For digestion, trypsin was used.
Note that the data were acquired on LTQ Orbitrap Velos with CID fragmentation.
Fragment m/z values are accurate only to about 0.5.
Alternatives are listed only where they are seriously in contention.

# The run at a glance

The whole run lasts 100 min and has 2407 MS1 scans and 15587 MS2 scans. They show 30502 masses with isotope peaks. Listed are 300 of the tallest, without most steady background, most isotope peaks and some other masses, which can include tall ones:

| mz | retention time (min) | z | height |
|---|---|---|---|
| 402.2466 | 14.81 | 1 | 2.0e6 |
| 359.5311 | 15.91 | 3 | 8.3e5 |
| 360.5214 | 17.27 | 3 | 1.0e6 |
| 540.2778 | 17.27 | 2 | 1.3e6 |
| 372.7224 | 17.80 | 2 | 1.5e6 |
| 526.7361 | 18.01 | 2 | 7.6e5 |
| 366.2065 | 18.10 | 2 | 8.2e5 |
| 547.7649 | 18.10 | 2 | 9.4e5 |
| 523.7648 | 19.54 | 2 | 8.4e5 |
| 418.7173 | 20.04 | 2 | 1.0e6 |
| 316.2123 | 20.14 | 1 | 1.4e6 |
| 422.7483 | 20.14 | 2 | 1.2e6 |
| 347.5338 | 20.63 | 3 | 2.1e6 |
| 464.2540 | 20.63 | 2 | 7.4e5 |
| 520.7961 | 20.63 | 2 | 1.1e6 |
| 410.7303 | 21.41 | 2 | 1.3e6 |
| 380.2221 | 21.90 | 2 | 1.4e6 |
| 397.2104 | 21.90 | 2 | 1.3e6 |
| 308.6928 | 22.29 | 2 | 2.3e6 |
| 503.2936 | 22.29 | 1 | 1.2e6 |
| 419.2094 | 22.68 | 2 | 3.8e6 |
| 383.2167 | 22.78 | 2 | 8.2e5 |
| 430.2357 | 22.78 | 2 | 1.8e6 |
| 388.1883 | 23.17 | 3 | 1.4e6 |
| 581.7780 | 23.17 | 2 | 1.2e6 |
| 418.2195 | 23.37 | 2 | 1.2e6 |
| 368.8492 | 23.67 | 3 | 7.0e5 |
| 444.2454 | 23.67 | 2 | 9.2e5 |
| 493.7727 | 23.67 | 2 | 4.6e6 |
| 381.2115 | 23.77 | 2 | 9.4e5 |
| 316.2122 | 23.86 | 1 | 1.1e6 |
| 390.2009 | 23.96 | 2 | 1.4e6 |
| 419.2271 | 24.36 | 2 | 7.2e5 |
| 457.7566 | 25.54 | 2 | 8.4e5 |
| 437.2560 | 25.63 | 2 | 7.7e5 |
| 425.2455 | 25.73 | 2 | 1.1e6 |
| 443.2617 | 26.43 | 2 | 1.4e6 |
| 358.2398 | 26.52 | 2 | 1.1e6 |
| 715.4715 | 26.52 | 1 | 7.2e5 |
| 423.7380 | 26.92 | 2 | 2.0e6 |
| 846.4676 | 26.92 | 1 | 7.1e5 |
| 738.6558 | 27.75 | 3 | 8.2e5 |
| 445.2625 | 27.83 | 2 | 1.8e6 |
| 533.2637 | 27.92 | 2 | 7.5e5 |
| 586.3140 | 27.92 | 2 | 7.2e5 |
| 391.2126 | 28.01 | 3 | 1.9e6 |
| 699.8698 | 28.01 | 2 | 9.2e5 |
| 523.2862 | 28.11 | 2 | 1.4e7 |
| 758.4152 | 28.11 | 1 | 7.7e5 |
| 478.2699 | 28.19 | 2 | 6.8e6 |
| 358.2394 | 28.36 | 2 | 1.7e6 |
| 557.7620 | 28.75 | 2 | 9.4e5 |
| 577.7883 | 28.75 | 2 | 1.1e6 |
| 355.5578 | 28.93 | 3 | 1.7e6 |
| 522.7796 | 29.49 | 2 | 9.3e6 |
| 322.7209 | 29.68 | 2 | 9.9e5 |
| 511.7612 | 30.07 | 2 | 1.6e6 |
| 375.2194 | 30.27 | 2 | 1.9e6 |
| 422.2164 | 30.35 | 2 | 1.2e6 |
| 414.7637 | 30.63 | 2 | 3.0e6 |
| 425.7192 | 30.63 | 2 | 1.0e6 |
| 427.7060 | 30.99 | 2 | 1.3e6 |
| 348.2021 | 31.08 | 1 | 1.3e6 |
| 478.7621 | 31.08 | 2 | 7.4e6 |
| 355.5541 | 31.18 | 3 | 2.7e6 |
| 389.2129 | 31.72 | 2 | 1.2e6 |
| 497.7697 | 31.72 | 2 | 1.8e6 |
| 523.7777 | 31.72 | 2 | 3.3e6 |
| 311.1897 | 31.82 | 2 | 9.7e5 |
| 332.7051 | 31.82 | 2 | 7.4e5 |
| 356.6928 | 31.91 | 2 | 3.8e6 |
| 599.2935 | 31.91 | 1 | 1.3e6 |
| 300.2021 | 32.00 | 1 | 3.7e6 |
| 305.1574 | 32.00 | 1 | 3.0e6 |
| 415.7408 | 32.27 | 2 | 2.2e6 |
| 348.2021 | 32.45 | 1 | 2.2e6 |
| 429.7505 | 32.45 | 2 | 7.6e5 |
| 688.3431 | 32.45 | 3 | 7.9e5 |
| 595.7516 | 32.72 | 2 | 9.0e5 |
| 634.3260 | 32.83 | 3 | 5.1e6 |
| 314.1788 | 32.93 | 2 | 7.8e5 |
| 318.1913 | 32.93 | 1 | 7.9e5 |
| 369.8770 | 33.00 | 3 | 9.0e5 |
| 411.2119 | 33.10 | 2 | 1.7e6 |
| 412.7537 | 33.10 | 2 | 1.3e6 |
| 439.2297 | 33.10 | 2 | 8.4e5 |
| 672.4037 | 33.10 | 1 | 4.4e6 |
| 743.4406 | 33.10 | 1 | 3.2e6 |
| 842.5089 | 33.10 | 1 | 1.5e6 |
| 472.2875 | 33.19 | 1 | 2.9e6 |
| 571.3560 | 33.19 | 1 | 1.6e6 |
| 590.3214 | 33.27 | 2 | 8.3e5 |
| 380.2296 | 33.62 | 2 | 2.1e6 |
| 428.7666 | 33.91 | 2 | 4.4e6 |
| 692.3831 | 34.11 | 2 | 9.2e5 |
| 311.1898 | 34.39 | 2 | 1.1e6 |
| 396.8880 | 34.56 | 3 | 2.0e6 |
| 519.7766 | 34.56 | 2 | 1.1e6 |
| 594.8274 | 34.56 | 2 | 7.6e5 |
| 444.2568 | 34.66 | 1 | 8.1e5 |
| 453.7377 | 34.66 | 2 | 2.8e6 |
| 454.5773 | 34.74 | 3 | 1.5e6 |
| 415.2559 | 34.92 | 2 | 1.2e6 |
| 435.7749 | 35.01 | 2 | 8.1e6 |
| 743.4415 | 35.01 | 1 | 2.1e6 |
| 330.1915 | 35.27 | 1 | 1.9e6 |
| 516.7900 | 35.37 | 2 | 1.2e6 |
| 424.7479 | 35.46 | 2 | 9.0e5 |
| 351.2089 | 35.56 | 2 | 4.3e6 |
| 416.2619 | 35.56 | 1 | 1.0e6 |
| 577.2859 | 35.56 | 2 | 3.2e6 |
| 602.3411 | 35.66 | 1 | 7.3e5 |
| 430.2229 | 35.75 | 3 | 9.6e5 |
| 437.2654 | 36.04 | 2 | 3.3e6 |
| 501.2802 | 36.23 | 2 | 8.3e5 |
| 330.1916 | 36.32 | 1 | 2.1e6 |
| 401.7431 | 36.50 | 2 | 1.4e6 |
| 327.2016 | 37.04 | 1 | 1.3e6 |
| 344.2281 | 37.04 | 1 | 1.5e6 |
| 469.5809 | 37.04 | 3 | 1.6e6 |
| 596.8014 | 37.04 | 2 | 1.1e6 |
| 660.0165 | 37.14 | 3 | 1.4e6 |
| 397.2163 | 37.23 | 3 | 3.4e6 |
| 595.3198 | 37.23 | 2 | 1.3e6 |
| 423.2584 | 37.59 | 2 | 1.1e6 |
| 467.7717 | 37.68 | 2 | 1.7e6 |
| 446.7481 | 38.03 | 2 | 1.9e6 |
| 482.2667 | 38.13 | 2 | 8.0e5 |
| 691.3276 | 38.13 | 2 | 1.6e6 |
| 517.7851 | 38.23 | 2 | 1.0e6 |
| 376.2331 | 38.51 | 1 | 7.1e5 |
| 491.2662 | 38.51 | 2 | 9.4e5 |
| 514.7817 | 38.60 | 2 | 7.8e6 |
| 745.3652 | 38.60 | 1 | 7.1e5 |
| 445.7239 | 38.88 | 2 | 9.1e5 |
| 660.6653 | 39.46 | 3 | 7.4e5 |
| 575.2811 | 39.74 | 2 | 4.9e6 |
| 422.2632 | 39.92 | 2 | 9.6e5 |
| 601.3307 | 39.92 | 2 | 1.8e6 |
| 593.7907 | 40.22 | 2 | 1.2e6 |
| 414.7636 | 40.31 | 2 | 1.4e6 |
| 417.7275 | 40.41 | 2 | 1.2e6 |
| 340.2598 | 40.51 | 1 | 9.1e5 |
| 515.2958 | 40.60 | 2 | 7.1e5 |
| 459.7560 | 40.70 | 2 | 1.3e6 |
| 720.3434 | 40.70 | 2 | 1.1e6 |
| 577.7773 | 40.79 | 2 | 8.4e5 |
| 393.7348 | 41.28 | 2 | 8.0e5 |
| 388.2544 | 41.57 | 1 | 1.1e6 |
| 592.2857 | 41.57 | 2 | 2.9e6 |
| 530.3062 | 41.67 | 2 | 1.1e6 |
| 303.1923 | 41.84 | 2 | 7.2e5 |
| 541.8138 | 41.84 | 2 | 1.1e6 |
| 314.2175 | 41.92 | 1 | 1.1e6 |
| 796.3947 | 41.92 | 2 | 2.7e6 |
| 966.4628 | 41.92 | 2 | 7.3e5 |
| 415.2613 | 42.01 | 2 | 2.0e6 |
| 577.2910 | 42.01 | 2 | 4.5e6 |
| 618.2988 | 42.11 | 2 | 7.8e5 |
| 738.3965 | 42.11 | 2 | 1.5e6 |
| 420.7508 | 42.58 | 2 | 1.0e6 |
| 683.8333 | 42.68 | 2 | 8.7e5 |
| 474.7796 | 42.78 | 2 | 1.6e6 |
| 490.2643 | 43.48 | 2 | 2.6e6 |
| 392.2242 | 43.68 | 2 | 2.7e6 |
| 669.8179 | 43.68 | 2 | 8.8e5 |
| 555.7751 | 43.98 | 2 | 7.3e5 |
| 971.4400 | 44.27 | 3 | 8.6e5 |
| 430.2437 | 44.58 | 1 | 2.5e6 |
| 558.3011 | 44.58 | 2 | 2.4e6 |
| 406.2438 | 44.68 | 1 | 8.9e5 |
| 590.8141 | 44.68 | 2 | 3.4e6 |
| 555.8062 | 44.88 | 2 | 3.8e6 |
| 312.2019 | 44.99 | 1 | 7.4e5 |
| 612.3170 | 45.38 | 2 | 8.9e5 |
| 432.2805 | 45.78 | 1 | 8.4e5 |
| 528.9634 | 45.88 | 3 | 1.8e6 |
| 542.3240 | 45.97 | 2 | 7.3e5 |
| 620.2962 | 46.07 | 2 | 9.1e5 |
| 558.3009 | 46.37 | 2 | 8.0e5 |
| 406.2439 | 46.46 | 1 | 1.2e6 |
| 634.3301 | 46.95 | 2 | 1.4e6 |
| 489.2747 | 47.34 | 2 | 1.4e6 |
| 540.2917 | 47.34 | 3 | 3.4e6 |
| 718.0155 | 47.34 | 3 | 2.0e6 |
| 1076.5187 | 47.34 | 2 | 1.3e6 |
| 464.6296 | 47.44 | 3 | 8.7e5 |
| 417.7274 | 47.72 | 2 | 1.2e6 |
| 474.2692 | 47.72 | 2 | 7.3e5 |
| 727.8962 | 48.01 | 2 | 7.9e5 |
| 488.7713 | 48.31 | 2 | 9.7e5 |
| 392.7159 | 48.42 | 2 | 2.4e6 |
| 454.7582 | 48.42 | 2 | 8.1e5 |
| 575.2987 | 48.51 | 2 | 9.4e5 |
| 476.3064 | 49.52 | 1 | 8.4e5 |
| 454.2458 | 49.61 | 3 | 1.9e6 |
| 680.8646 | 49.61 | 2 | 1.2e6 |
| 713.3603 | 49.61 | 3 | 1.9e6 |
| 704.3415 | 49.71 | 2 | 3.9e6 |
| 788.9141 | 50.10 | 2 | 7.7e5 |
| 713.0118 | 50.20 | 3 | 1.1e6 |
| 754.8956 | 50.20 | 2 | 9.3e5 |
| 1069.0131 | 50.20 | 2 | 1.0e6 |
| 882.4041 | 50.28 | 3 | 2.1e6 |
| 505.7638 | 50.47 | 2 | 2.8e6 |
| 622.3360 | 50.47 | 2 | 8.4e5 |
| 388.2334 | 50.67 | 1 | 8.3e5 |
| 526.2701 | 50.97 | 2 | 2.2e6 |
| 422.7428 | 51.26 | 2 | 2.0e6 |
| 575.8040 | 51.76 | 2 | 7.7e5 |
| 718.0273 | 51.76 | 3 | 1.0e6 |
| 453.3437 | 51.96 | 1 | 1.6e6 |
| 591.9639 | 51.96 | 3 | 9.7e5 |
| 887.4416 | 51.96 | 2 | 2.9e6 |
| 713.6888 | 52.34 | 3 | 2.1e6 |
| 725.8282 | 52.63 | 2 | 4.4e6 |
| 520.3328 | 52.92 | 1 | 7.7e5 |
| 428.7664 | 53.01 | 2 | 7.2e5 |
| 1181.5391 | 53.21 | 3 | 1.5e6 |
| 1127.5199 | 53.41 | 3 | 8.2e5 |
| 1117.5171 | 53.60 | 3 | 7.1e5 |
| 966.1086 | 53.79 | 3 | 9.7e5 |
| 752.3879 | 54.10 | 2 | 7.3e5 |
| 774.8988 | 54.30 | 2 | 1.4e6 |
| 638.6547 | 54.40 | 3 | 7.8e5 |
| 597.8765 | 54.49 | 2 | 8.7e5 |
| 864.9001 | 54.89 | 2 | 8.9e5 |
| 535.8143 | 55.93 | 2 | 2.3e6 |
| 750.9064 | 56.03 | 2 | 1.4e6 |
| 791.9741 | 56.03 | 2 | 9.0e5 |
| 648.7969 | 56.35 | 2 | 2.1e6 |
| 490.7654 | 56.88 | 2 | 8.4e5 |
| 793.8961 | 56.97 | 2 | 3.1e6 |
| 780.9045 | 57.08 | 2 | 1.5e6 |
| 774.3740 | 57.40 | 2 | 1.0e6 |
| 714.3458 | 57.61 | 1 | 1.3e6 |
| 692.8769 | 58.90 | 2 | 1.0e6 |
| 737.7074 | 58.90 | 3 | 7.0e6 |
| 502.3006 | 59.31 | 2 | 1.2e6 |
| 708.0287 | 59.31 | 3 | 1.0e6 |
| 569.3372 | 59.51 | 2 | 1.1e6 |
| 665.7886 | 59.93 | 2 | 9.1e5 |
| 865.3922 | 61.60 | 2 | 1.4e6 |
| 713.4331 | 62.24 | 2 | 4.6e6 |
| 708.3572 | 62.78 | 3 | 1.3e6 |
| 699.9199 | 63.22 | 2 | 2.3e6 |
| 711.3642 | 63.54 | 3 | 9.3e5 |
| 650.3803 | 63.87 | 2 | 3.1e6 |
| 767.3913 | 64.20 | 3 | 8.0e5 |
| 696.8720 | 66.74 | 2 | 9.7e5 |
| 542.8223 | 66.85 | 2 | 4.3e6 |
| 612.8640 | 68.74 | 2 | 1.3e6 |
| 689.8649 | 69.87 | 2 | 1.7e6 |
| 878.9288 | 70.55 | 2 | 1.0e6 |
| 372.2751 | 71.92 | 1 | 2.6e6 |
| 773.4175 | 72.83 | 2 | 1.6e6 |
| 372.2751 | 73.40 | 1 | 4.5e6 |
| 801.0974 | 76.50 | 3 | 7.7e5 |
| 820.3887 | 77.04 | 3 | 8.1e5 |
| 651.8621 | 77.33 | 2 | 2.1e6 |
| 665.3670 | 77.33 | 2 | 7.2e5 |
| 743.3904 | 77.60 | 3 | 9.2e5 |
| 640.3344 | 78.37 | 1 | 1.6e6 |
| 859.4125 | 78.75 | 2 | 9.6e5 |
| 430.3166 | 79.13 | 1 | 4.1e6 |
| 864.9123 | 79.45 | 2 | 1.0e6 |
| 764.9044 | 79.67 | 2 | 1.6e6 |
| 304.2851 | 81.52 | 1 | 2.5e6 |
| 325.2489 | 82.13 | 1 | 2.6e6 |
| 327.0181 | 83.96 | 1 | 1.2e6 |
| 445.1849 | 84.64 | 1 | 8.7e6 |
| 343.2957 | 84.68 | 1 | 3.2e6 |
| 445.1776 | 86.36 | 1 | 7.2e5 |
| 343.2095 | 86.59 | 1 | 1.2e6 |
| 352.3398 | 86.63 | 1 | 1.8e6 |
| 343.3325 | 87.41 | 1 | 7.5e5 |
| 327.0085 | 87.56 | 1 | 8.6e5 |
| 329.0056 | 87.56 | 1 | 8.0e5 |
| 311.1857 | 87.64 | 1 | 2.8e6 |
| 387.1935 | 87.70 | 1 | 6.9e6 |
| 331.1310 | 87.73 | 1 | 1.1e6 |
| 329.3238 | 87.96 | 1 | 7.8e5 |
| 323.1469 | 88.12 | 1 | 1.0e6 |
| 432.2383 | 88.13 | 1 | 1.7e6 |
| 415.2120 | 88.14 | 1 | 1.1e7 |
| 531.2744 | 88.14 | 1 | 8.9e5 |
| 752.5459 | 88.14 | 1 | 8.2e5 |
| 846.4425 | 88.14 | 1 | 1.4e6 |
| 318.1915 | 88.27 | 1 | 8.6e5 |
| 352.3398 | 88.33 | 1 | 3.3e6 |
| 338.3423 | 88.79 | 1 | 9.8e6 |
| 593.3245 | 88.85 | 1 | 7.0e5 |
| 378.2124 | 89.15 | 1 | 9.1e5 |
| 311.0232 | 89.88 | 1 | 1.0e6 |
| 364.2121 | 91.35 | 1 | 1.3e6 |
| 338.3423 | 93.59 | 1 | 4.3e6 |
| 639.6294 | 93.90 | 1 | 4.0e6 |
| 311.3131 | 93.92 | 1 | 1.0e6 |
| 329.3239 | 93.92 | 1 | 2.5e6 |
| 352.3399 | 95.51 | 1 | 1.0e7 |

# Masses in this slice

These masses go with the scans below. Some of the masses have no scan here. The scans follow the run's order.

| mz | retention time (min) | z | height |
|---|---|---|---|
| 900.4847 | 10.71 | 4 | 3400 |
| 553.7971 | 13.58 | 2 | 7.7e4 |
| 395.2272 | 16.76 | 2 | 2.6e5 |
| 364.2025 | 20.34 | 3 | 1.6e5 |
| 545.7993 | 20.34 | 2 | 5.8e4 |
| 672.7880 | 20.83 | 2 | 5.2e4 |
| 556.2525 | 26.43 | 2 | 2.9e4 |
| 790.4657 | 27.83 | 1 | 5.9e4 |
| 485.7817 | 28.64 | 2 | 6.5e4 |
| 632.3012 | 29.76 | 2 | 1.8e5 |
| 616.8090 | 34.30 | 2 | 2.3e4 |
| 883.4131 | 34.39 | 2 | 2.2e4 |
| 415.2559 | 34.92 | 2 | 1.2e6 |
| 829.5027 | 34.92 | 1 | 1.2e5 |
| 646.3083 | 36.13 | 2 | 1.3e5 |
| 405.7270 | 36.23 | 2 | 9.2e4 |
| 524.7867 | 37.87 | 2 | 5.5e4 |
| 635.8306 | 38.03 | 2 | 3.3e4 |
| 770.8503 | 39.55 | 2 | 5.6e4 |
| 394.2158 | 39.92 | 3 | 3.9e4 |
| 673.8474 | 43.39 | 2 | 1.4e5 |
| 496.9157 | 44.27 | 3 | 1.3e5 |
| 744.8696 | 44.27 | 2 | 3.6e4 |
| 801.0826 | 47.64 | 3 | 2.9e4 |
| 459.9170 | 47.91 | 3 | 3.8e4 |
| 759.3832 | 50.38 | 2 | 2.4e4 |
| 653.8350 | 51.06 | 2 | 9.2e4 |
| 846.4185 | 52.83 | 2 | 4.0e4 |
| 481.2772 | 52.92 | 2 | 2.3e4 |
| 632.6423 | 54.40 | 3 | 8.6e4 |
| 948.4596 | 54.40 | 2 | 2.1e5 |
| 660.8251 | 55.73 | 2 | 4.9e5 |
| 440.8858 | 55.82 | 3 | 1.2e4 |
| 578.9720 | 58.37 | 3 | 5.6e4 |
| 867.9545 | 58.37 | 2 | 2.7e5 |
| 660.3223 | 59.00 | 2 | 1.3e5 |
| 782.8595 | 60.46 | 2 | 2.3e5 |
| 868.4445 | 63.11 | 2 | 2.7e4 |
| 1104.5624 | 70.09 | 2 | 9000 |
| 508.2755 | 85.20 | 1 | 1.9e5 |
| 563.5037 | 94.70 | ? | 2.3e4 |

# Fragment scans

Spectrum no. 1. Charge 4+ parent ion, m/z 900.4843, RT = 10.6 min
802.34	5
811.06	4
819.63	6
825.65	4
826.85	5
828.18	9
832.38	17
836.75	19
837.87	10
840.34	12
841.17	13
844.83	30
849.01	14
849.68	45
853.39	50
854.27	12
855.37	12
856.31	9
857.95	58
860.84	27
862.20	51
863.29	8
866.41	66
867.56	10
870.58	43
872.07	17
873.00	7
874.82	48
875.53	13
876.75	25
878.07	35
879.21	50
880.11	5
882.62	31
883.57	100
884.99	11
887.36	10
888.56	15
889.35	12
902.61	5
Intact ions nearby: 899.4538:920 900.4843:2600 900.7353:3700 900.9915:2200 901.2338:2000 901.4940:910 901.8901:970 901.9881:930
Ion assignments: no assignments
Potential peptides: not identified

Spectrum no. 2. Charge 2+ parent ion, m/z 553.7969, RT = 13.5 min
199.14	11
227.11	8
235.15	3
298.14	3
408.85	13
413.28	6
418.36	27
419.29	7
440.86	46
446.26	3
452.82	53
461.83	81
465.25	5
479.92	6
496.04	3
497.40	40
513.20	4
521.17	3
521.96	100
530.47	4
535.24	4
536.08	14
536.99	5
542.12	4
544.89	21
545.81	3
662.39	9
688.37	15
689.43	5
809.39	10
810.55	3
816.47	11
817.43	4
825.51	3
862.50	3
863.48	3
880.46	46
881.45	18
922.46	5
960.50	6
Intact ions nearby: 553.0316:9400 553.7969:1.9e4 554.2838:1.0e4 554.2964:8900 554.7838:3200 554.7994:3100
Ion assignments: 440.86 -> y8++, 880.46 -> y8, 497.40 -> y9++, 544.89 -> parent-H2O++, 881.45 -> y8 13C, 688.37 -> b6, 199.14 -> a2, 809.39 -> y7, 662.39 -> y6, 227.11 -> b2, 419.29 -> y4, 960.50 -> b9, 689.43 -> b6 13C, 530.47 -> y5-H2O, 298.14 -> b3, 810.55 -> y7 13C, 862.50 -> y8-H2O
Potential peptides:
  ILAM[Oxidation]NESGKK - 99%

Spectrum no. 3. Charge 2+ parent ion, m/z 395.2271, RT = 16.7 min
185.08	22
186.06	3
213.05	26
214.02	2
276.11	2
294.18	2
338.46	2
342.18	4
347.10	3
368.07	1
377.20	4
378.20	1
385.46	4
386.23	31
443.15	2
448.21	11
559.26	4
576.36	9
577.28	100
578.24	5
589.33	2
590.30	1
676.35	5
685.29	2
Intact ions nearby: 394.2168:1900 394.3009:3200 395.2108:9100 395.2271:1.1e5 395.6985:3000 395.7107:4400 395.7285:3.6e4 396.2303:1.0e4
Ion assignments: 577.28 -> y5, 386.23 -> parent-H2O++, 213.05 -> b2, 185.08 -> a2, 448.21 -> y4, 676.35 -> y6, 578.24 -> y5 13C, 342.18 -> b3, 559.26 -> y5-H2O, 347.10 -> y3, 276.11 -> y2
Potential peptides:
  IVETATR - 99%

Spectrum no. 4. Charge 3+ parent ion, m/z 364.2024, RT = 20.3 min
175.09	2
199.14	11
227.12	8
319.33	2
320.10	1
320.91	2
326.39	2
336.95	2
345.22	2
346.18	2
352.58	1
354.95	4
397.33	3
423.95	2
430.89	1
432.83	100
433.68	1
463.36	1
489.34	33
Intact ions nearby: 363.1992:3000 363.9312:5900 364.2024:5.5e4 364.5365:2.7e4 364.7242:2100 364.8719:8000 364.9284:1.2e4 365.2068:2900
Against scan 2, this peptide measures about 15.99 Da lighter. Recurring here: scan 2's b2. Shifted by that mass, divided by the ion's charge: scan 2's y8++ to 432.83, y9++ to 489.34.
Ion assignments: 432.83 -> y8++, 489.34 -> y9++, 199.14 -> a2, 227.12 -> b2, 397.33 -> y7++
Potential peptides:
  ILAMNESGKK - 90%

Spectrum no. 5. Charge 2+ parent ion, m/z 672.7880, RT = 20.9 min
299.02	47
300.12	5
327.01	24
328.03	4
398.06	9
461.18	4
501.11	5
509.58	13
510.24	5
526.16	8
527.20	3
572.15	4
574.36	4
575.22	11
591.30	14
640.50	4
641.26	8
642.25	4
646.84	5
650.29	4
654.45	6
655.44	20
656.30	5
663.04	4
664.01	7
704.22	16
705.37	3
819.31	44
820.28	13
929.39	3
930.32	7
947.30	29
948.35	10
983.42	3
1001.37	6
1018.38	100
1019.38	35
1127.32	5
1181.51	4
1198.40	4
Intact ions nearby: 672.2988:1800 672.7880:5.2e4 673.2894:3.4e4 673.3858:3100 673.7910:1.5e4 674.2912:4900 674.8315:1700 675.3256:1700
Ion assignments: 1018.38 -> y9, 299.02 -> a2, 819.31 -> y7, 1019.38 -> y9 13C, 947.30 -> y8, 327.01 -> b2, 704.22 -> y6, 591.30 -> y10++, 820.28 -> y7 13C, 509.58 -> y9++, 575.22 -> y5, 948.35 -> y8 13C, 398.06 -> b3, 526.16 -> b4, 641.26 -> b5, 930.32 -> y8-NH3, 1001.37 -> y9-NH3, 1127.32 -> b9, 1181.51 -> y10, 461.18 -> y4, 642.25 -> b5 13C, 1198.40 -> b10, 527.20 -> b4 13C, 705.37 -> y6 13C, 929.39 -> y8-H2O
Potential peptides:
  YYAQDENNEAK - 99%

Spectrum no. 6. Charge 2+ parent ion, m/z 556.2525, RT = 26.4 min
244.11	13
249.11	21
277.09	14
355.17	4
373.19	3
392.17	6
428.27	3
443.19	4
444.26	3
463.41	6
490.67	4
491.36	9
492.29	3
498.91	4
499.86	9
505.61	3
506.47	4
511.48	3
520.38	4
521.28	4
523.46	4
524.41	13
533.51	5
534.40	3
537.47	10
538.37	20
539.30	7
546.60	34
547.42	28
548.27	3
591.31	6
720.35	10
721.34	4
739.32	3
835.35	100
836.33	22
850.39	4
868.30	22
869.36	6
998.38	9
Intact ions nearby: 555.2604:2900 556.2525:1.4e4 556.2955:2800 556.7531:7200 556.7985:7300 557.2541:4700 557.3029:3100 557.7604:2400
Ion assignments: 835.35 -> y7, 836.33 -> y7 13C, 868.30 -> b7, 249.11 -> a2, 277.09 -> b2, 244.11 -> y2, 720.35 -> y6, 998.38 -> y8, 499.86 -> y8++, 591.31 -> y5, 869.36 -> b7 13C, 392.17 -> b3, 521.28 -> b4, 850.39 -> b7-H2O, 355.17 -> y3-H2O, 739.32 -> b6, 373.19 -> y3
Potential peptides:
  LYDEM[Oxidation]AEPK - 99%

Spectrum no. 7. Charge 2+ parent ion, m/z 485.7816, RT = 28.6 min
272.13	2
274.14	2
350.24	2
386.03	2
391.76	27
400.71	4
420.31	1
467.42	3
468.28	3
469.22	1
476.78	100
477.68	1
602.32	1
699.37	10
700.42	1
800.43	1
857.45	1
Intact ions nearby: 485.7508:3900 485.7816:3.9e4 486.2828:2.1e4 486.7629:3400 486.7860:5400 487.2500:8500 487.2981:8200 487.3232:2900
Ion assignments: 476.78 -> parent-H2O++, 391.76 -> y8-H2O++, 699.37 -> y7, 400.71 -> y8++, 468.28 -> b5, 350.24 -> y7++, 272.13 -> b3, 700.42 -> y7 13C, 469.22 -> b5 13C
Potential peptides:
  IGTPVVEGAK - 99%

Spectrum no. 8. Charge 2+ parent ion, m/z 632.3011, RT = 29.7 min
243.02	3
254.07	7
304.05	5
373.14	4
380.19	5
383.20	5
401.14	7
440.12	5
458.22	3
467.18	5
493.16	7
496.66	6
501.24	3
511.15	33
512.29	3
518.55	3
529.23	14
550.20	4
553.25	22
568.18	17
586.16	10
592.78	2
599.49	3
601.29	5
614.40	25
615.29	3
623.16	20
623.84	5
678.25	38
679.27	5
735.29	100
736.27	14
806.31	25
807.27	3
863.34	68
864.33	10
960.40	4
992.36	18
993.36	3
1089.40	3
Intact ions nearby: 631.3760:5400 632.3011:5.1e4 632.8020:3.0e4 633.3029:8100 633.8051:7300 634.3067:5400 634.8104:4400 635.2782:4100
Ion assignments: 735.29 -> y6, 863.34 -> y8, 678.25 -> y5, 511.15 -> b6-H2O, 806.31 -> y7, 553.25 -> y10++, 623.16 -> parent-H2O++, 992.36 -> y9, 568.18 -> b7-H2O, 736.27 -> y6 13C, 529.23 -> b6, 864.33 -> y8 13C, 586.16 -> b7, 254.07 -> b3-H2O, 401.14 -> b4, 496.66 -> y9++, 679.27 -> y5 13C, 467.18 -> y3, 383.20 -> b4-H2O, 304.05 -> y2, 440.12 -> b5-H2O, 960.40 -> b10, 373.14 -> a4, 807.27 -> y7 13C, 1089.40 -> b11, 993.36 -> y9 13C, 458.22 -> b5, 501.24 -> a6, 512.29 -> b6-H2O 13C
Potential peptides:
  GTLEGAGPNYER - 99%

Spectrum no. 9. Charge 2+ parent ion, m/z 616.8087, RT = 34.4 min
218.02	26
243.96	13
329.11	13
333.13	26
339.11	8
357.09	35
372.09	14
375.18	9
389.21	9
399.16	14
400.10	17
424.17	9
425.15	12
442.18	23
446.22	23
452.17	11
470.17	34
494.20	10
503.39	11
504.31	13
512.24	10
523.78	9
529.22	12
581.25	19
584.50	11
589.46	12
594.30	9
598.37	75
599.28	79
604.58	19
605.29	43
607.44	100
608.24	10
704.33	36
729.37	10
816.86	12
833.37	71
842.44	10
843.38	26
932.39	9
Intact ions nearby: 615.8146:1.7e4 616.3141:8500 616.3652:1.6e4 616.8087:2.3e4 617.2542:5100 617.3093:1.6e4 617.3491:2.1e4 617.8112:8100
Ion assignments: 607.44 -> parent-H2O++, 833.37 -> y7, 605.29 -> y5, 704.33 -> y6, 400.10 -> b4, 372.09 -> a4, 504.31 -> y4, 529.22 -> b5, 512.24 -> b5-NH3, 729.37 -> b7, 375.18 -> y3, 932.39 -> y8, 523.78 -> y9++
Potential peptides:
  GENVEVTESIR - 99%

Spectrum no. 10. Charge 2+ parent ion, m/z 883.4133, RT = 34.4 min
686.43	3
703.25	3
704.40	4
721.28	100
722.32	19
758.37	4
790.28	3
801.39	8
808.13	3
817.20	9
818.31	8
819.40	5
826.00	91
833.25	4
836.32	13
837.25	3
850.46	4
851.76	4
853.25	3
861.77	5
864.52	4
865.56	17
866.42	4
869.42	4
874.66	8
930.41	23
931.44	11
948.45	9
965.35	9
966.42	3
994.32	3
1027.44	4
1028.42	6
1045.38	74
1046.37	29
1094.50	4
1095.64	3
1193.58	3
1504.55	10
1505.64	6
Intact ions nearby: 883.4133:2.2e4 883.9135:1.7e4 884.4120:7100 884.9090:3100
Ion assignments: 721.28 -> y7, 826.00 -> y15++, 1045.38 -> b9, 1046.37 -> b9 13C, 930.41 -> b8, 722.32 -> y7 13C, 836.32 -> y8, 931.44 -> b8 13C, 1504.55 -> b14, 965.35 -> y9, 801.39 -> b7, 1028.42 -> b9-NH3, 1505.64 -> b14 13C, 1094.50 -> y10, 1027.44 -> b9-H2O, 703.25 -> y7-H2O, 966.42 -> y9 13C, 837.25 -> y8 13C, 1193.58 -> y11, 1095.64 -> y10 13C
Potential peptides:
  DSTIRVEEN[Deamidated]GVSSESR - 90%

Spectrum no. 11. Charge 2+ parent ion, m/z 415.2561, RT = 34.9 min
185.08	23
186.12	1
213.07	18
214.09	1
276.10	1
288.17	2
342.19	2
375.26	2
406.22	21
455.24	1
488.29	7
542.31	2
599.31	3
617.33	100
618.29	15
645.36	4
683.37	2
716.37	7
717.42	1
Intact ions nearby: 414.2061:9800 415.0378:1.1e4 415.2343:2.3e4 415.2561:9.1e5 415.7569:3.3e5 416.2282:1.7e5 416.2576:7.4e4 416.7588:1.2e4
Ion assignments: 617.33 -> y5, 185.08 -> a2, 406.22 -> parent-H2O++, 213.07 -> b2, 618.29 -> y5 13C, 716.37 -> y6, 488.29 -> y4, 599.31 -> y5-H2O, 375.26 -> y3, 342.19 -> b3, 683.37 -> b6, 455.24 -> b4, 276.10 -> y2, 717.42 -> y6 13C
Potential peptides:
  LVQ[Deamidated]IVEK - 99%

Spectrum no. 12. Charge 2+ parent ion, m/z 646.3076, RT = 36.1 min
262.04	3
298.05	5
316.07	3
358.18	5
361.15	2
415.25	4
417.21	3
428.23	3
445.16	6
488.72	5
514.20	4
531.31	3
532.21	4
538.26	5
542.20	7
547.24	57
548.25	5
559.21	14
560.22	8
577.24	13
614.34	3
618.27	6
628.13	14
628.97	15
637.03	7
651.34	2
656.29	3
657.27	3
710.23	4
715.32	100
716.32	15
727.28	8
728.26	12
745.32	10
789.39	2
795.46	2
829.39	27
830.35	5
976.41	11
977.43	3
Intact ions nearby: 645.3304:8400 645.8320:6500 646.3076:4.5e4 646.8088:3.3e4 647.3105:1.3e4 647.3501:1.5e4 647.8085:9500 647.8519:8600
Ion assignments: 715.32 -> y6, 547.24 -> y4, 829.39 -> y7, 716.32 -> y6 13C, 559.21 -> b5-H2O, 577.24 -> b5, 728.26 -> b7-NH3, 976.41 -> y8, 745.32 -> b7, 727.28 -> b7-H2O, 445.16 -> b4-H2O, 618.27 -> y5, 548.25 -> y4 13C, 358.18 -> y6++, 830.35 -> y7 13C, 298.05 -> b3-H2O, 488.72 -> y8++, 538.26 -> y9++, 415.25 -> y7++, 316.07 -> b3, 656.29 -> b6-H2O, 977.43 -> y8 13C
Potential peptides:
  ESVFNPAPQM[Oxidation]R - 99%

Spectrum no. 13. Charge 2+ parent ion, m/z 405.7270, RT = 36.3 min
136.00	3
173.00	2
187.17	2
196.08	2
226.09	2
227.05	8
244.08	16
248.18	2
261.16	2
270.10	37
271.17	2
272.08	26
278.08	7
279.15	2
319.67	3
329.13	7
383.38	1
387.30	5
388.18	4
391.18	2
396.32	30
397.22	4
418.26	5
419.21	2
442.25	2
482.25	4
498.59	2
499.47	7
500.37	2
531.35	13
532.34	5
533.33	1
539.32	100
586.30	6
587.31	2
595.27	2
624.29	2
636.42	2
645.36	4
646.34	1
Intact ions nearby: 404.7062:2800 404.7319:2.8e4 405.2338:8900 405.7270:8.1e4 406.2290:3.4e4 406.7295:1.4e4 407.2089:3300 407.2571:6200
Ion assignments: no assignments
Potential peptides: unidentified

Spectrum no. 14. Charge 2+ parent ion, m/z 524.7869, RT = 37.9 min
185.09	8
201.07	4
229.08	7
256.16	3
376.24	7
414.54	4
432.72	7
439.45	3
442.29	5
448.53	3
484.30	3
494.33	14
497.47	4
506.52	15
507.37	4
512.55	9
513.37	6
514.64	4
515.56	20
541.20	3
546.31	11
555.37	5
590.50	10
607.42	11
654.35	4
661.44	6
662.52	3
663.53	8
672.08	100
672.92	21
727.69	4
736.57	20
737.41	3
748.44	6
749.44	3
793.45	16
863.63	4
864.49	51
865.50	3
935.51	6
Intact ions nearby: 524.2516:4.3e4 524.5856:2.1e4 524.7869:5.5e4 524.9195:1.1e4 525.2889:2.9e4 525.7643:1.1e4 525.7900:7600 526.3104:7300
Ion assignments: 864.49 -> y8, 515.56 -> parent-H2O++, 736.57 -> y6, 793.45 -> y7, 494.33 -> y4, 607.42 -> y5, 185.09 -> b2, 935.51 -> y9, 555.37 -> b6, 442.29 -> b5, 737.41 -> y6 13C, 865.50 -> y8 13C, 256.16 -> b3
Potential peptides:
  IAAGEIPSYK - 99%

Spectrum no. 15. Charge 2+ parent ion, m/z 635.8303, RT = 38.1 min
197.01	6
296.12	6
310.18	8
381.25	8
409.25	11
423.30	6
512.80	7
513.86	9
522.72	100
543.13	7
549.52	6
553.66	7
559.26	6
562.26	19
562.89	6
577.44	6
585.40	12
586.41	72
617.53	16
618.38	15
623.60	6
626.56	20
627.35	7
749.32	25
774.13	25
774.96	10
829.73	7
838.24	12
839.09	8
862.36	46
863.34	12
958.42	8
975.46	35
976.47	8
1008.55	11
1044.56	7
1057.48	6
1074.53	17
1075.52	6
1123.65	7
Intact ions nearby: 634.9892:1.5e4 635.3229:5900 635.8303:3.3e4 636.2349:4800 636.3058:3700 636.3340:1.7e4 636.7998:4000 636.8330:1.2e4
Ion assignments: 586.41 -> y10++, 862.36 -> y7, 975.46 -> y8, 749.32 -> y6, 562.26 -> b10++, 1074.53 -> y9, 863.34 -> y7 13C, 409.25 -> b4, 1008.55 -> b9, 976.47 -> y8 13C, 381.25 -> a4, 958.42 -> y8-NH3, 1123.65 -> b10, 296.12 -> b3, 1075.52 -> y9 13C, 577.44 -> y10-H2O++, 197.01 -> b2, 1057.48 -> y9-NH3
Potential peptides:
  VPVIINKDEDE - 99%

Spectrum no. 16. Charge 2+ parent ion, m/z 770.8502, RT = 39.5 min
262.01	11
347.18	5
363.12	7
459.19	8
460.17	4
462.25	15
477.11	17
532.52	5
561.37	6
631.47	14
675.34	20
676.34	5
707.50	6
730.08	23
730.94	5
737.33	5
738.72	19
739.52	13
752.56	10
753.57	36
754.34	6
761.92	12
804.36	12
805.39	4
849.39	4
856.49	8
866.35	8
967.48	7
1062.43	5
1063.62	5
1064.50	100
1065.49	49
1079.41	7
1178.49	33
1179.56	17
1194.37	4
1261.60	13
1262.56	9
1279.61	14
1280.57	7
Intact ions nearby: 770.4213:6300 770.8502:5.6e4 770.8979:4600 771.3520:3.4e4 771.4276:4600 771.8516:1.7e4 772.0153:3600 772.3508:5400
Ion assignments: 1064.50 -> y9, 1065.49 -> y9 13C, 1178.49 -> y10, 675.34 -> y6, 1179.56 -> y10 13C, 477.11 -> b4, 462.25 -> y4, 1279.61 -> y11, 631.47 -> y11-H2O++, 1261.60 -> y11-H2O, 804.36 -> y7, 761.92 -> parent-H2O++, 262.01 -> b2, 459.19 -> b4-H2O, 866.35 -> b7, 1280.57 -> y11 13C, 967.48 -> y8, 363.12 -> b3, 1079.41 -> b9, 561.37 -> y5, 347.18 -> y3, 737.33 -> b6, 676.34 -> y6 13C, 1062.43 -> b9-NH3, 805.39 -> y7 13C, 849.39 -> b7-NH3, 1194.37 -> b10
Potential peptides:
  M[Oxidation]NTNPYENVDLSK - 99%

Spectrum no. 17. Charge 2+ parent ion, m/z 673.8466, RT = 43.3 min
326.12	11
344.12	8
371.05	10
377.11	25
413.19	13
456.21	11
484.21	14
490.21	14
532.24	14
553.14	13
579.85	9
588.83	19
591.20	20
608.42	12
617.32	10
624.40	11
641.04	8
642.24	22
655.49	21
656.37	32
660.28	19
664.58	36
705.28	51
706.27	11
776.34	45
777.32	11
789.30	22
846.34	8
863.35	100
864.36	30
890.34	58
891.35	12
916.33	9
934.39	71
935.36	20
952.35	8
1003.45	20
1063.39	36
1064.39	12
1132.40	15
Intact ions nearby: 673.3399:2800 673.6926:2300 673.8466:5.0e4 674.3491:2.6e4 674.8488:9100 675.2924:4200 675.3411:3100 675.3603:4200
Ion assignments: 863.35 -> y8, 934.39 -> y9, 705.28 -> y6, 776.34 -> y7, 1063.39 -> y10, 664.58 -> parent-H2O++, 864.36 -> y8 13C, 377.11 -> y3, 642.24 -> b7, 591.20 -> y5, 935.36 -> y9 13C, 588.83 -> y11++, 484.21 -> b5, 532.24 -> y10++, 490.21 -> y4, 413.19 -> b4, 608.42 -> y12-H2O++, 1064.39 -> y10 13C, 706.27 -> y6 13C, 777.32 -> y7 13C, 456.21 -> a5, 617.32 -> y12++, 579.85 -> y11-H2O++, 344.12 -> y6-H2O++, 952.35 -> b10-H2O, 846.34 -> y8-NH3
Potential peptides:
  LGIEASANTLSDR - 99%

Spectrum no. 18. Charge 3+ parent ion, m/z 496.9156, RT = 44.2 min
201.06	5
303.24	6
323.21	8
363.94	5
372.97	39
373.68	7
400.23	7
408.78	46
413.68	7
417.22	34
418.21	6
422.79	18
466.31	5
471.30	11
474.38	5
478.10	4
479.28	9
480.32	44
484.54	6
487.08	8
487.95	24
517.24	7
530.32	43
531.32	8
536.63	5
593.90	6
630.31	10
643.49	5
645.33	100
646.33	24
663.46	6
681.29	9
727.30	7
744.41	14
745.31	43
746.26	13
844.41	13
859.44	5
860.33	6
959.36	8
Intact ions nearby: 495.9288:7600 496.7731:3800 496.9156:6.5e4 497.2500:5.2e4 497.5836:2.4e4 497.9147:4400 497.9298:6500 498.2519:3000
Ion assignments: 645.33 -> y6, 408.78 -> y11+++, 480.32 -> b8++, 745.31 -> b6, 530.32 -> y5, 372.97 -> y7++ or b6++, 417.22 -> y4, 646.33 -> y6 13C, 422.79 -> b7++, 744.41 -> y7, 746.26 -> b6 13C, 844.41 -> b7, 471.30 -> b8-H2O++, 630.31 -> b5, 487.08 -> y9++, 959.36 -> b8, 531.32 -> y5 13C, 323.21 -> y6++, 400.23 -> y4-NH3, 517.24 -> b4, 413.68 -> b7-H2O++, 593.90 -> b10++, 303.24 -> y3, 418.21 -> y4 13C, 859.44 -> y8, 643.49 -> b11++
Potential peptides:
  YTHDIDVDLNVGK - 99%

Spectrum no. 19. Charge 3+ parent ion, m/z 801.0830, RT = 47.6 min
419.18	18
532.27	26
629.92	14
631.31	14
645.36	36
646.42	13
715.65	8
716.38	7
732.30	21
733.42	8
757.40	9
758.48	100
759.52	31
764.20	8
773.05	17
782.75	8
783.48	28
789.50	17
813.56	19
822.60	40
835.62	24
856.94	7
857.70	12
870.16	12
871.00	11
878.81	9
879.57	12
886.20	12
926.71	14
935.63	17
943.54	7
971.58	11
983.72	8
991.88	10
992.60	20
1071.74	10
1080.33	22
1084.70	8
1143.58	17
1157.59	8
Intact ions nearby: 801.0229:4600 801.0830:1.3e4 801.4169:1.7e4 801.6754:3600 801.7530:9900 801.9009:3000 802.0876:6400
Ion assignments: 758.48 -> y7, 822.60 -> b15++, 645.36 -> y6, 759.52 -> y7 13C, 532.27 -> y5, 835.62 -> y16++, 1080.33 -> y20++, 732.30 -> b6, 813.56 -> b15-H2O++, 419.18 -> y4, 935.63 -> b17++, 773.05 -> b14++, 1143.58 -> y11, 629.92 -> b11++, 631.31 -> b5, 646.42 -> y6 13C, 886.20 -> y17++, 971.58 -> y9, 991.88 -> b18++, 878.81 -> b16++, 1084.70 -> b20++, 733.42 -> b6 13C, 1157.59 -> b10, 943.54 -> b8
Potential peptides:
  NKPQYTPNVDTGDNVIIINASK - 99%

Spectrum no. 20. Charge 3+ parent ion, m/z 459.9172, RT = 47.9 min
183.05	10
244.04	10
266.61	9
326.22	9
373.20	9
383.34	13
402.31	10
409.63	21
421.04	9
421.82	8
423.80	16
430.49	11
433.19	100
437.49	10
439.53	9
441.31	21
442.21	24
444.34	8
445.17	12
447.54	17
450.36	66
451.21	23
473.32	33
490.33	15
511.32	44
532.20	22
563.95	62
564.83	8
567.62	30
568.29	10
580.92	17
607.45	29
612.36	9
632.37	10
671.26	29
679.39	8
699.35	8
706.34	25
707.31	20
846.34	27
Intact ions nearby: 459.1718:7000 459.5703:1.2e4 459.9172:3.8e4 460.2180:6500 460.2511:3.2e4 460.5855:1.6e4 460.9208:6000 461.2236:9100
Ion assignments: 433.19 -> y5, 563.95 -> b12-H2O++, 511.32 -> y10++, 473.32 -> b9++, 567.62 -> y11++, 607.45 -> b13-H2O++, 846.34 -> b8, 532.20 -> y6, 423.80 -> b8++, 632.37 -> y12++, 244.04 -> b3, 266.61 -> y6++, 699.35 -> b7, 679.39 -> y7
Potential peptides:
  GGQ[Deamidated]LVDKFVGAASK - 85%

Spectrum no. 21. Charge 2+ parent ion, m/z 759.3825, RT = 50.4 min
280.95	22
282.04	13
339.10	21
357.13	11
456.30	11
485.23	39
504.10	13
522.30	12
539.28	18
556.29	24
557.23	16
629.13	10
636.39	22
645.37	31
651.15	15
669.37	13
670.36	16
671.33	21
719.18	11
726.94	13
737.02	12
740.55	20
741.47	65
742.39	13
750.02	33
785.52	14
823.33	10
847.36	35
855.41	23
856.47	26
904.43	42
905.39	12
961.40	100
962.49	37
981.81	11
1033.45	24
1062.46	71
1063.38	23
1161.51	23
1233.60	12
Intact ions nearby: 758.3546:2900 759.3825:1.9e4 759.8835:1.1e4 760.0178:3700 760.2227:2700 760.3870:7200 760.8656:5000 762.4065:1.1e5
Ion assignments: 961.40 -> y9, 1062.46 -> y10, 904.43 -> y8, 962.49 -> y9 13C, 847.36 -> y7, 750.02 -> parent-H2O++, 645.37 -> y12++, 1063.38 -> y10 13C, 1161.51 -> y11, 636.39 -> y12-H2O++, 671.33 -> b7, 339.10 -> b3-H2O, 539.28 -> b5-H2O, 557.23 -> b5, 651.15 -> y5, 504.10 -> y4-H2O, 905.39 -> y8 13C, 522.30 -> y4, 357.13 -> b3, 456.30 -> b4
Potential peptides:
  EVQVTGGPVEEFAR - 99%

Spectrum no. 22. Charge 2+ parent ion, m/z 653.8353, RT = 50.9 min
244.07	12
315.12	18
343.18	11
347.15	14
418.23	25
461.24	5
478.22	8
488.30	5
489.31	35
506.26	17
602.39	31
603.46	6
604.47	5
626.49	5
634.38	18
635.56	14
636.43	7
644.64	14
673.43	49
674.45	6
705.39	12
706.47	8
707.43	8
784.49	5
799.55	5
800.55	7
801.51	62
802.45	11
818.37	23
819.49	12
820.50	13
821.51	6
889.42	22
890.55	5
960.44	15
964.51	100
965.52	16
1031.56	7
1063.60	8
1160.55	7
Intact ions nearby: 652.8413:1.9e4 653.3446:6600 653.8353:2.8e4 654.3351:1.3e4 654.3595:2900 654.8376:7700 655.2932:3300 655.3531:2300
Ion assignments: 964.51 -> y9, 801.51 -> y8, 673.43 -> y7, 489.31 -> y5, 602.39 -> y6, 418.23 -> y4, 818.37 -> b8, 889.42 -> b9, 634.38 -> b6, 315.12 -> a4, 506.26 -> b5, 965.52 -> y9 13C, 960.44 -> b10, 644.64 -> parent-H2O++, 347.15 -> y3, 244.07 -> b3, 705.39 -> b7, 819.49 -> b8 13C, 343.18 -> b4, 802.45 -> y8 13C, 1063.60 -> y10, 478.22 -> a5, 1160.55 -> b12, 1031.56 -> b11, 800.55 -> b8-H2O, 674.45 -> y7 13C, 603.46 -> y6 13C, 890.55 -> b9 13C, 784.49 -> y8-NH3, 488.30 -> b5-H2O
Potential peptides:
  AGDVYQALAAAEK - 99%

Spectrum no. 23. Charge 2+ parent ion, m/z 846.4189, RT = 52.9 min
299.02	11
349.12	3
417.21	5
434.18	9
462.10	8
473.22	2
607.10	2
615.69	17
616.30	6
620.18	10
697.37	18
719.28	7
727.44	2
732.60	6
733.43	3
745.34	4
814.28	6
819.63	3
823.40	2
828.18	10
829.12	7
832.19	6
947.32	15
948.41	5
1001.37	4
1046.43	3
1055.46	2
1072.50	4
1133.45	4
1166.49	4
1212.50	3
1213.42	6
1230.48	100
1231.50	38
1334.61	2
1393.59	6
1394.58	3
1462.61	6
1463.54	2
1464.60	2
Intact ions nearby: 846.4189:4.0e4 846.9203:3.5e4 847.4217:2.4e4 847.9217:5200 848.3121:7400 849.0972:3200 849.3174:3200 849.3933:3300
Ion assignments: 1230.48 -> y11, 1231.50 -> y11 13C, 697.37 -> y12++, 615.69 -> y11++, 947.32 -> y8, 299.02 -> b3, 620.18 -> y5, 434.18 -> a4, 462.10 -> b4, 719.28 -> y6, 1213.42 -> y11-NH3, 1462.61 -> b13, 814.28 -> y7-H2O, 1393.59 -> y12, 948.41 -> y8 13C, 1133.45 -> y10, 1072.50 -> b10, 745.34 -> b7, 1394.58 -> y12 13C, 1046.43 -> y9, 1212.50 -> y11-H2O, 1463.54 -> b13 13C, 473.22 -> y4, 1334.61 -> b12, 1055.46 -> b10-NH3
Potential peptides:
  INAYPSVDLVM[Oxidation]DKPN - 99%

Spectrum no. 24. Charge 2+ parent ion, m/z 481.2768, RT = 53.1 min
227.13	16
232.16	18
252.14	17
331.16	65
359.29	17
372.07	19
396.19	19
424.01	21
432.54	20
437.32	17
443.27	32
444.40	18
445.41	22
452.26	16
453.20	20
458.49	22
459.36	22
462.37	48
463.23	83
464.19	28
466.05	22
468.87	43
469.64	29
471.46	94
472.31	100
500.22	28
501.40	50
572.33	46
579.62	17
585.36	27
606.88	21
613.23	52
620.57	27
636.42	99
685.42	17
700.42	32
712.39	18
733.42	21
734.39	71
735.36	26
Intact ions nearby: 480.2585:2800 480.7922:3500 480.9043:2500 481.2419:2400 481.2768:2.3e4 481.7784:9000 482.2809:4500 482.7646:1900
Ion assignments: no assignments
Potential peptides: not identified

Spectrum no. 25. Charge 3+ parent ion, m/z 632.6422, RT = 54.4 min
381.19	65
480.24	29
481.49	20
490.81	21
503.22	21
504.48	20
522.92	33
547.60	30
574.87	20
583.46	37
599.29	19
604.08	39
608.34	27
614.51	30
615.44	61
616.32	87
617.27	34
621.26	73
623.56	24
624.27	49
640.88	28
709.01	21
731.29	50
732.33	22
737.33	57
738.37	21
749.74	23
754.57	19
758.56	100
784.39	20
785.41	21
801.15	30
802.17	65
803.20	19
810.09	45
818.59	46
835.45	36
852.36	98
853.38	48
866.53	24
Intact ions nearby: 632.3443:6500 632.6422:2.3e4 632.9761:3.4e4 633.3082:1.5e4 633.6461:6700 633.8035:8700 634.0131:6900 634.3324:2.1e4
Ion assignments: 758.56 -> b13++, 852.36 -> y7, 616.32 -> b5, 802.17 -> b14++, 381.19 -> y3, 737.33 -> y6, 731.29 -> b6, 853.38 -> y7 13C, 818.59 -> y14++, 583.46 -> y10++, 617.27 -> b5 13C, 522.92 -> b9++, 547.60 -> y9++, 480.24 -> y4, 640.88 -> y11++, 608.34 -> y5, 866.53 -> b15-H2O++, 732.33 -> b6 13C, 738.37 -> y6 13C, 503.22 -> b4, 709.01 -> b12++, 490.81 -> y8++, 784.39 -> b7-H2O, 599.29 -> b5-NH3, 754.57 -> y13++
Potential peptides:
  IFQNLDANQDEQVSFK - 99%

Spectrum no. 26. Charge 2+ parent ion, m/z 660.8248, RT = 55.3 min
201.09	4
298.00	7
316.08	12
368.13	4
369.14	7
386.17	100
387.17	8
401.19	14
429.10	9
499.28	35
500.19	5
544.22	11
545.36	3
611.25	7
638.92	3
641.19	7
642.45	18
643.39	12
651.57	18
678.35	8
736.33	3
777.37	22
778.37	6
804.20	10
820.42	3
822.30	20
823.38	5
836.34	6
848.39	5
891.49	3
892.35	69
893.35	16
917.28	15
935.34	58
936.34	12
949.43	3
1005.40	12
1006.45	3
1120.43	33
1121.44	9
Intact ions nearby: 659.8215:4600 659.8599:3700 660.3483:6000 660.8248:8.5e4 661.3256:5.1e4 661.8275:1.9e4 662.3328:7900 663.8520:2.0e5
Ion assignments: 386.17 -> y3, 892.35 -> y7, 935.34 -> b8, 499.28 -> y4, 1120.43 -> y9, 777.37 -> y6, 822.30 -> b7, 651.57 -> parent-H2O++, 893.35 -> y7 13C, 917.28 -> b8-H2O, 401.19 -> a4, 316.08 -> b3, 1005.40 -> y8, 936.34 -> b8 13C, 544.22 -> b5, 804.20 -> b7-H2O, 429.10 -> b4, 1121.44 -> y9 13C, 387.17 -> y3 13C, 611.25 -> y10++, 298.00 -> b3-H2O, 369.14 -> y3-NH3, 641.19 -> b6-H2O, 778.37 -> y6 13C, 500.19 -> y4 13C, 823.38 -> b7 13C, 201.09 -> b2, 368.13 -> y3-H2O, 1006.45 -> y8 13C, 545.36 -> b5 13C
Potential peptides:
  VTDIDDYLPNR - 99%

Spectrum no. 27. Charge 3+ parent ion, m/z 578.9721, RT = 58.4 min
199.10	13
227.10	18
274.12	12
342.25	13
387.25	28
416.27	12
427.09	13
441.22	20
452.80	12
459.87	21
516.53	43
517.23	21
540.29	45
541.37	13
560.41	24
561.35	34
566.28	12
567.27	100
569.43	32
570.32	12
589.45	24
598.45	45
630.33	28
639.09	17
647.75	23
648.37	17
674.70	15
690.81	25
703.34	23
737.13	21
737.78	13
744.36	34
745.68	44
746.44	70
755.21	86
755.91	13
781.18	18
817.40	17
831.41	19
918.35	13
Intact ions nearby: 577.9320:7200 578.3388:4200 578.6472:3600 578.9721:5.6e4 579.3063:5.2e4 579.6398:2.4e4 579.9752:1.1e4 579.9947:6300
Ion assignments: 755.21 -> y13++, 598.45 -> y10++, 540.29 -> b5, 516.53 -> y9++, 744.36 -> y6, 387.25 -> y3, 630.33 -> y5, 703.34 -> b6, 647.75 -> y11++, 459.87 -> y8++, 441.22 -> b4, 831.41 -> y7, 227.10 -> b2, 781.18 -> b14++, 817.40 -> b7, 674.70 -> b12++, 541.37 -> b5 13C, 199.10 -> a2, 918.35 -> y8, 342.25 -> b3, 274.12 -> y2, 452.80 -> b8++, 416.27 -> y7++
Potential peptides:
  LLDVVYNSSNNELVR - 99%

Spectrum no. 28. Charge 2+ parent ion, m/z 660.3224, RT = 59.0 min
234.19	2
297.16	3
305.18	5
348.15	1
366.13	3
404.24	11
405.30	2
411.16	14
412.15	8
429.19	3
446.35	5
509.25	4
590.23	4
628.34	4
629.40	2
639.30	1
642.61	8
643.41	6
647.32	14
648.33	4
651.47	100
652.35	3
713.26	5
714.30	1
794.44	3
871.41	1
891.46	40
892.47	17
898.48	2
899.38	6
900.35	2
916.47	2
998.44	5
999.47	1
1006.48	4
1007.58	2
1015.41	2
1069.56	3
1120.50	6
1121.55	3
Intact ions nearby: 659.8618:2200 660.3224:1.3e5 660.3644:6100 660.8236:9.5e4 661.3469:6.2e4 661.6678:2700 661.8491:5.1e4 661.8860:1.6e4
Ion assignments: 651.47 -> parent-H2O++, 891.46 -> y8, 892.47 -> y8 13C, 411.16 -> b4-H2O, 647.32 -> y6, 404.24 -> y4, 899.38 -> b8-NH3, 1120.50 -> y10, 713.26 -> b7-NH3, 446.35 -> y8++, 305.18 -> y3, 998.44 -> b9-NH3, 648.33 -> y6 13C, 509.25 -> b5-NH3, 1006.48 -> y9, 590.23 -> y5, 429.19 -> b4, 1069.56 -> b10-NH3, 1121.55 -> y10 13C, 297.16 -> b3-NH3, 794.44 -> y7, 916.47 -> b8, 898.48 -> b8-H2O, 900.35 -> b8-NH3 13C, 234.19 -> y2, 405.30 -> y4 13C, 1007.58 -> y9 13C, 1015.41 -> b9, 714.30 -> b7-NH3 13C, 999.47 -> b9-NH3 13C
Potential peptides:
  QANDPFGWVASK - 99%

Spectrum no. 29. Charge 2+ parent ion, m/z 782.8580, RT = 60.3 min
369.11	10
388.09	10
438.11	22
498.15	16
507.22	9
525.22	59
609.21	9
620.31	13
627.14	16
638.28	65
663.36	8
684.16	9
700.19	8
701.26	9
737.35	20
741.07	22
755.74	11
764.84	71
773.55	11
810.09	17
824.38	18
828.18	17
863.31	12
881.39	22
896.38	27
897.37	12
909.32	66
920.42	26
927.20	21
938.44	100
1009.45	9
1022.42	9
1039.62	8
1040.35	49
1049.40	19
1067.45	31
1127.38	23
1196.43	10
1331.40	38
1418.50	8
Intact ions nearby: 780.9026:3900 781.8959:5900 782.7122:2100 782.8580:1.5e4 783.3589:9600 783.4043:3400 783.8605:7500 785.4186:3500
Ion assignments: 938.44 -> y10, 909.32 -> b9-H2O, 638.28 -> y6, 525.22 -> y5, 1040.35 -> b10, 1331.40 -> b13, 1067.45 -> y11, 920.42 -> y10-H2O, 1127.38 -> b11, 741.07 -> b7, 881.39 -> y9, 438.11 -> y4, 927.20 -> b9, 737.35 -> y7, 1049.40 -> y11-H2O, 824.38 -> y8, 828.18 -> b8, 627.14 -> b5, 498.15 -> b4, 620.31 -> y6-H2O, 863.31 -> y9-H2O, 369.11 -> b3, 1196.43 -> y12, 507.22 -> y5-H2O, 1022.42 -> b10-H2O, 609.21 -> b5-H2O, 684.16 -> b6, 663.36 -> y13++, 1418.50 -> b14
Potential peptides:
  [Gln->pyro-Glu]-QQEEEGGSVLSGFSK - 99%

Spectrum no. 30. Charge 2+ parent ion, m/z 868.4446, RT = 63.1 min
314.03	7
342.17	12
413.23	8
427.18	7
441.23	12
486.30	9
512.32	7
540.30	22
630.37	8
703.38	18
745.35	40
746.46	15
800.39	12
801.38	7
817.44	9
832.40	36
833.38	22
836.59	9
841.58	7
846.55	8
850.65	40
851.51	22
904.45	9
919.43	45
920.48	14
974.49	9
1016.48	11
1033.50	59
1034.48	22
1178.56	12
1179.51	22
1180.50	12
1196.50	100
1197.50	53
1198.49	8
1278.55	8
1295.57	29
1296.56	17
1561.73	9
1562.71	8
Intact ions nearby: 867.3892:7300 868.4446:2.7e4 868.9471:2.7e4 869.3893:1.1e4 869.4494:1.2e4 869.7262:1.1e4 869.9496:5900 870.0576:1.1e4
Compared with scan 27, this peptide measures about 0.98 Da heavier. Shared peaks include scan 27's b3, b4, b5, b6, b7 and y5.
Ion assignments: 1196.50 -> y10, 1033.50 -> y9, 1197.50 -> y10 13C, 919.43 -> y8, 745.35 -> y6, 832.40 -> y7, 1295.57 -> y11, 540.30 -> b5, 1034.48 -> y9 13C, 833.38 -> y7 13C, 1179.51 -> y10-NH3, 703.38 -> b6, 1296.56 -> y11 13C, 746.46 -> y6 13C, 920.48 -> y8 13C, 1178.56 -> y10-H2O, 800.39 -> b7-NH3, 1180.50 -> y10-NH3 13C, 342.17 -> b3, 441.23 -> b4, 1016.48 -> y9-NH3, 817.44 -> b7, 1561.73 -> b14, 974.49 -> b9-NH3, 904.45 -> b8, 630.37 -> y5, 1562.71 -> b14 13C, 413.23 -> a4, 1278.55 -> y11-NH3, 801.38 -> b7-NH3 13C, 314.03 -> a3, 512.32 -> a5
Potential peptides:
  LLDVVYNSSN[Deamidated]NELVR - 80%
  LLDVVYNSSNN[Deamidated]ELVR - 15%
Same sequence; the site is what is uncertain.

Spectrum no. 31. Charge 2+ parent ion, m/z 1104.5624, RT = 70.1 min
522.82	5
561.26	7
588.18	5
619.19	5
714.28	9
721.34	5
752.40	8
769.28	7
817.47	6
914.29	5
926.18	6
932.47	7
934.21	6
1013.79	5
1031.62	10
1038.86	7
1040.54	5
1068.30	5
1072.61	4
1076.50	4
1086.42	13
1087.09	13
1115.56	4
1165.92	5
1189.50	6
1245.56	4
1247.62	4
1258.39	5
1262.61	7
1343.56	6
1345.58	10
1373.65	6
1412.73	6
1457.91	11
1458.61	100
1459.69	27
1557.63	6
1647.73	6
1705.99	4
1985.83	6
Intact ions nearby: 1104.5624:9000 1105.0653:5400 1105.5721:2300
Ion assignments: 1458.61 -> y14, 1459.69 -> y14 13C, 1262.61 -> y12, 561.26 -> y5, 817.47 -> y8, 1647.73 -> b16, 1373.65 -> b13-H2O, 1557.63 -> y15, 1343.56 -> y13-H2O, 522.82 -> y10++, 1245.56 -> y12-NH3, 1076.50 -> b10-NH3, 1115.56 -> y11
Potential peptides:
  ITDSFSVPVFAQVAANPSTEK - 90%

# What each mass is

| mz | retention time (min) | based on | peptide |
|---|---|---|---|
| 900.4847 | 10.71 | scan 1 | unlabelled |
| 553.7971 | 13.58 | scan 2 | ILAM[Oxidation]NESGKK |
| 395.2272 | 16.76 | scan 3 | IVETATR |
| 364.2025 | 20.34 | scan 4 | ILAMNESGKK |
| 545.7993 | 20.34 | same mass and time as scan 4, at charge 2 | ILAMNESGKK |
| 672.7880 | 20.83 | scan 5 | YYAQDENNEAK |
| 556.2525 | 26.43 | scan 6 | LYDEM[Oxidation]AEPK |
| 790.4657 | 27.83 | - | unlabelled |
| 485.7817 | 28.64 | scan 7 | IGTPVVEGAK |
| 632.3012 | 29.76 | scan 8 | GTLEGAGPNYER |
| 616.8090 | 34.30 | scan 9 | GENVEVTESIR |
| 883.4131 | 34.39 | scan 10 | DSTIRVEEN[Deamidated]GVSSESR |
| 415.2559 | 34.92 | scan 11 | LVQ[Deamidated]IVEK |
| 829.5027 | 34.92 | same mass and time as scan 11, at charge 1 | LVQ[Deamidated]IVEK |
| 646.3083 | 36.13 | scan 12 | ESVFNPAPQM[Oxidation]R |
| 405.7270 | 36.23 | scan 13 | unlabelled |
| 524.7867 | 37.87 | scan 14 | IAAGEIPSYK |
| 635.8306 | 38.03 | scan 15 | VPVIINKDEDE |
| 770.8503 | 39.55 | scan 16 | M[Oxidation]NTNPYENVDLSK |
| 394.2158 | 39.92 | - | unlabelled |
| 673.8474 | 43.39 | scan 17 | LGIEASANTLSDR |
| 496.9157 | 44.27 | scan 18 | YTHDIDVDLNVGK |
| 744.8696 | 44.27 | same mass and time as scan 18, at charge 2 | YTHDIDVDLNVGK |
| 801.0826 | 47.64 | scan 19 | NKPQYTPNVDTGDNVIIINASK |
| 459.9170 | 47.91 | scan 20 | GGQ[Deamidated]LVDKFVGAASK |
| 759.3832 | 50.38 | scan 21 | EVQVTGGPVEEFAR |
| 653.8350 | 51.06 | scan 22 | AGDVYQALAAAEK |
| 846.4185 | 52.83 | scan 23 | INAYPSVDLVM[Oxidation]DKPN |
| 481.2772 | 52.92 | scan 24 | unlabelled |
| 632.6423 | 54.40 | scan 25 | IFQNLDANQDEQVSFK |
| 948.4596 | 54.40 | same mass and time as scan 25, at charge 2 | IFQNLDANQDEQVSFK |
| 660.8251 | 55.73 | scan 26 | VTDIDDYLPNR |
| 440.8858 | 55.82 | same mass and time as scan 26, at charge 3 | VTDIDDYLPNR |
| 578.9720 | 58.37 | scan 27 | LLDVVYNSSNNELVR |
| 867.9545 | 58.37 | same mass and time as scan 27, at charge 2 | LLDVVYNSSNNELVR |
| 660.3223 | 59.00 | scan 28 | QANDPFGWVASK |
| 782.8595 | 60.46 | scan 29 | [Gln->pyro-Glu]-QQEEEGGSVLSGFSK |
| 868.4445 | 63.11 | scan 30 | LLDVVYNSSN[Deamidated]NELVR (site uncertain) |
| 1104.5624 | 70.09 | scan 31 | ITDSFSVPVFAQVAANPSTEK |
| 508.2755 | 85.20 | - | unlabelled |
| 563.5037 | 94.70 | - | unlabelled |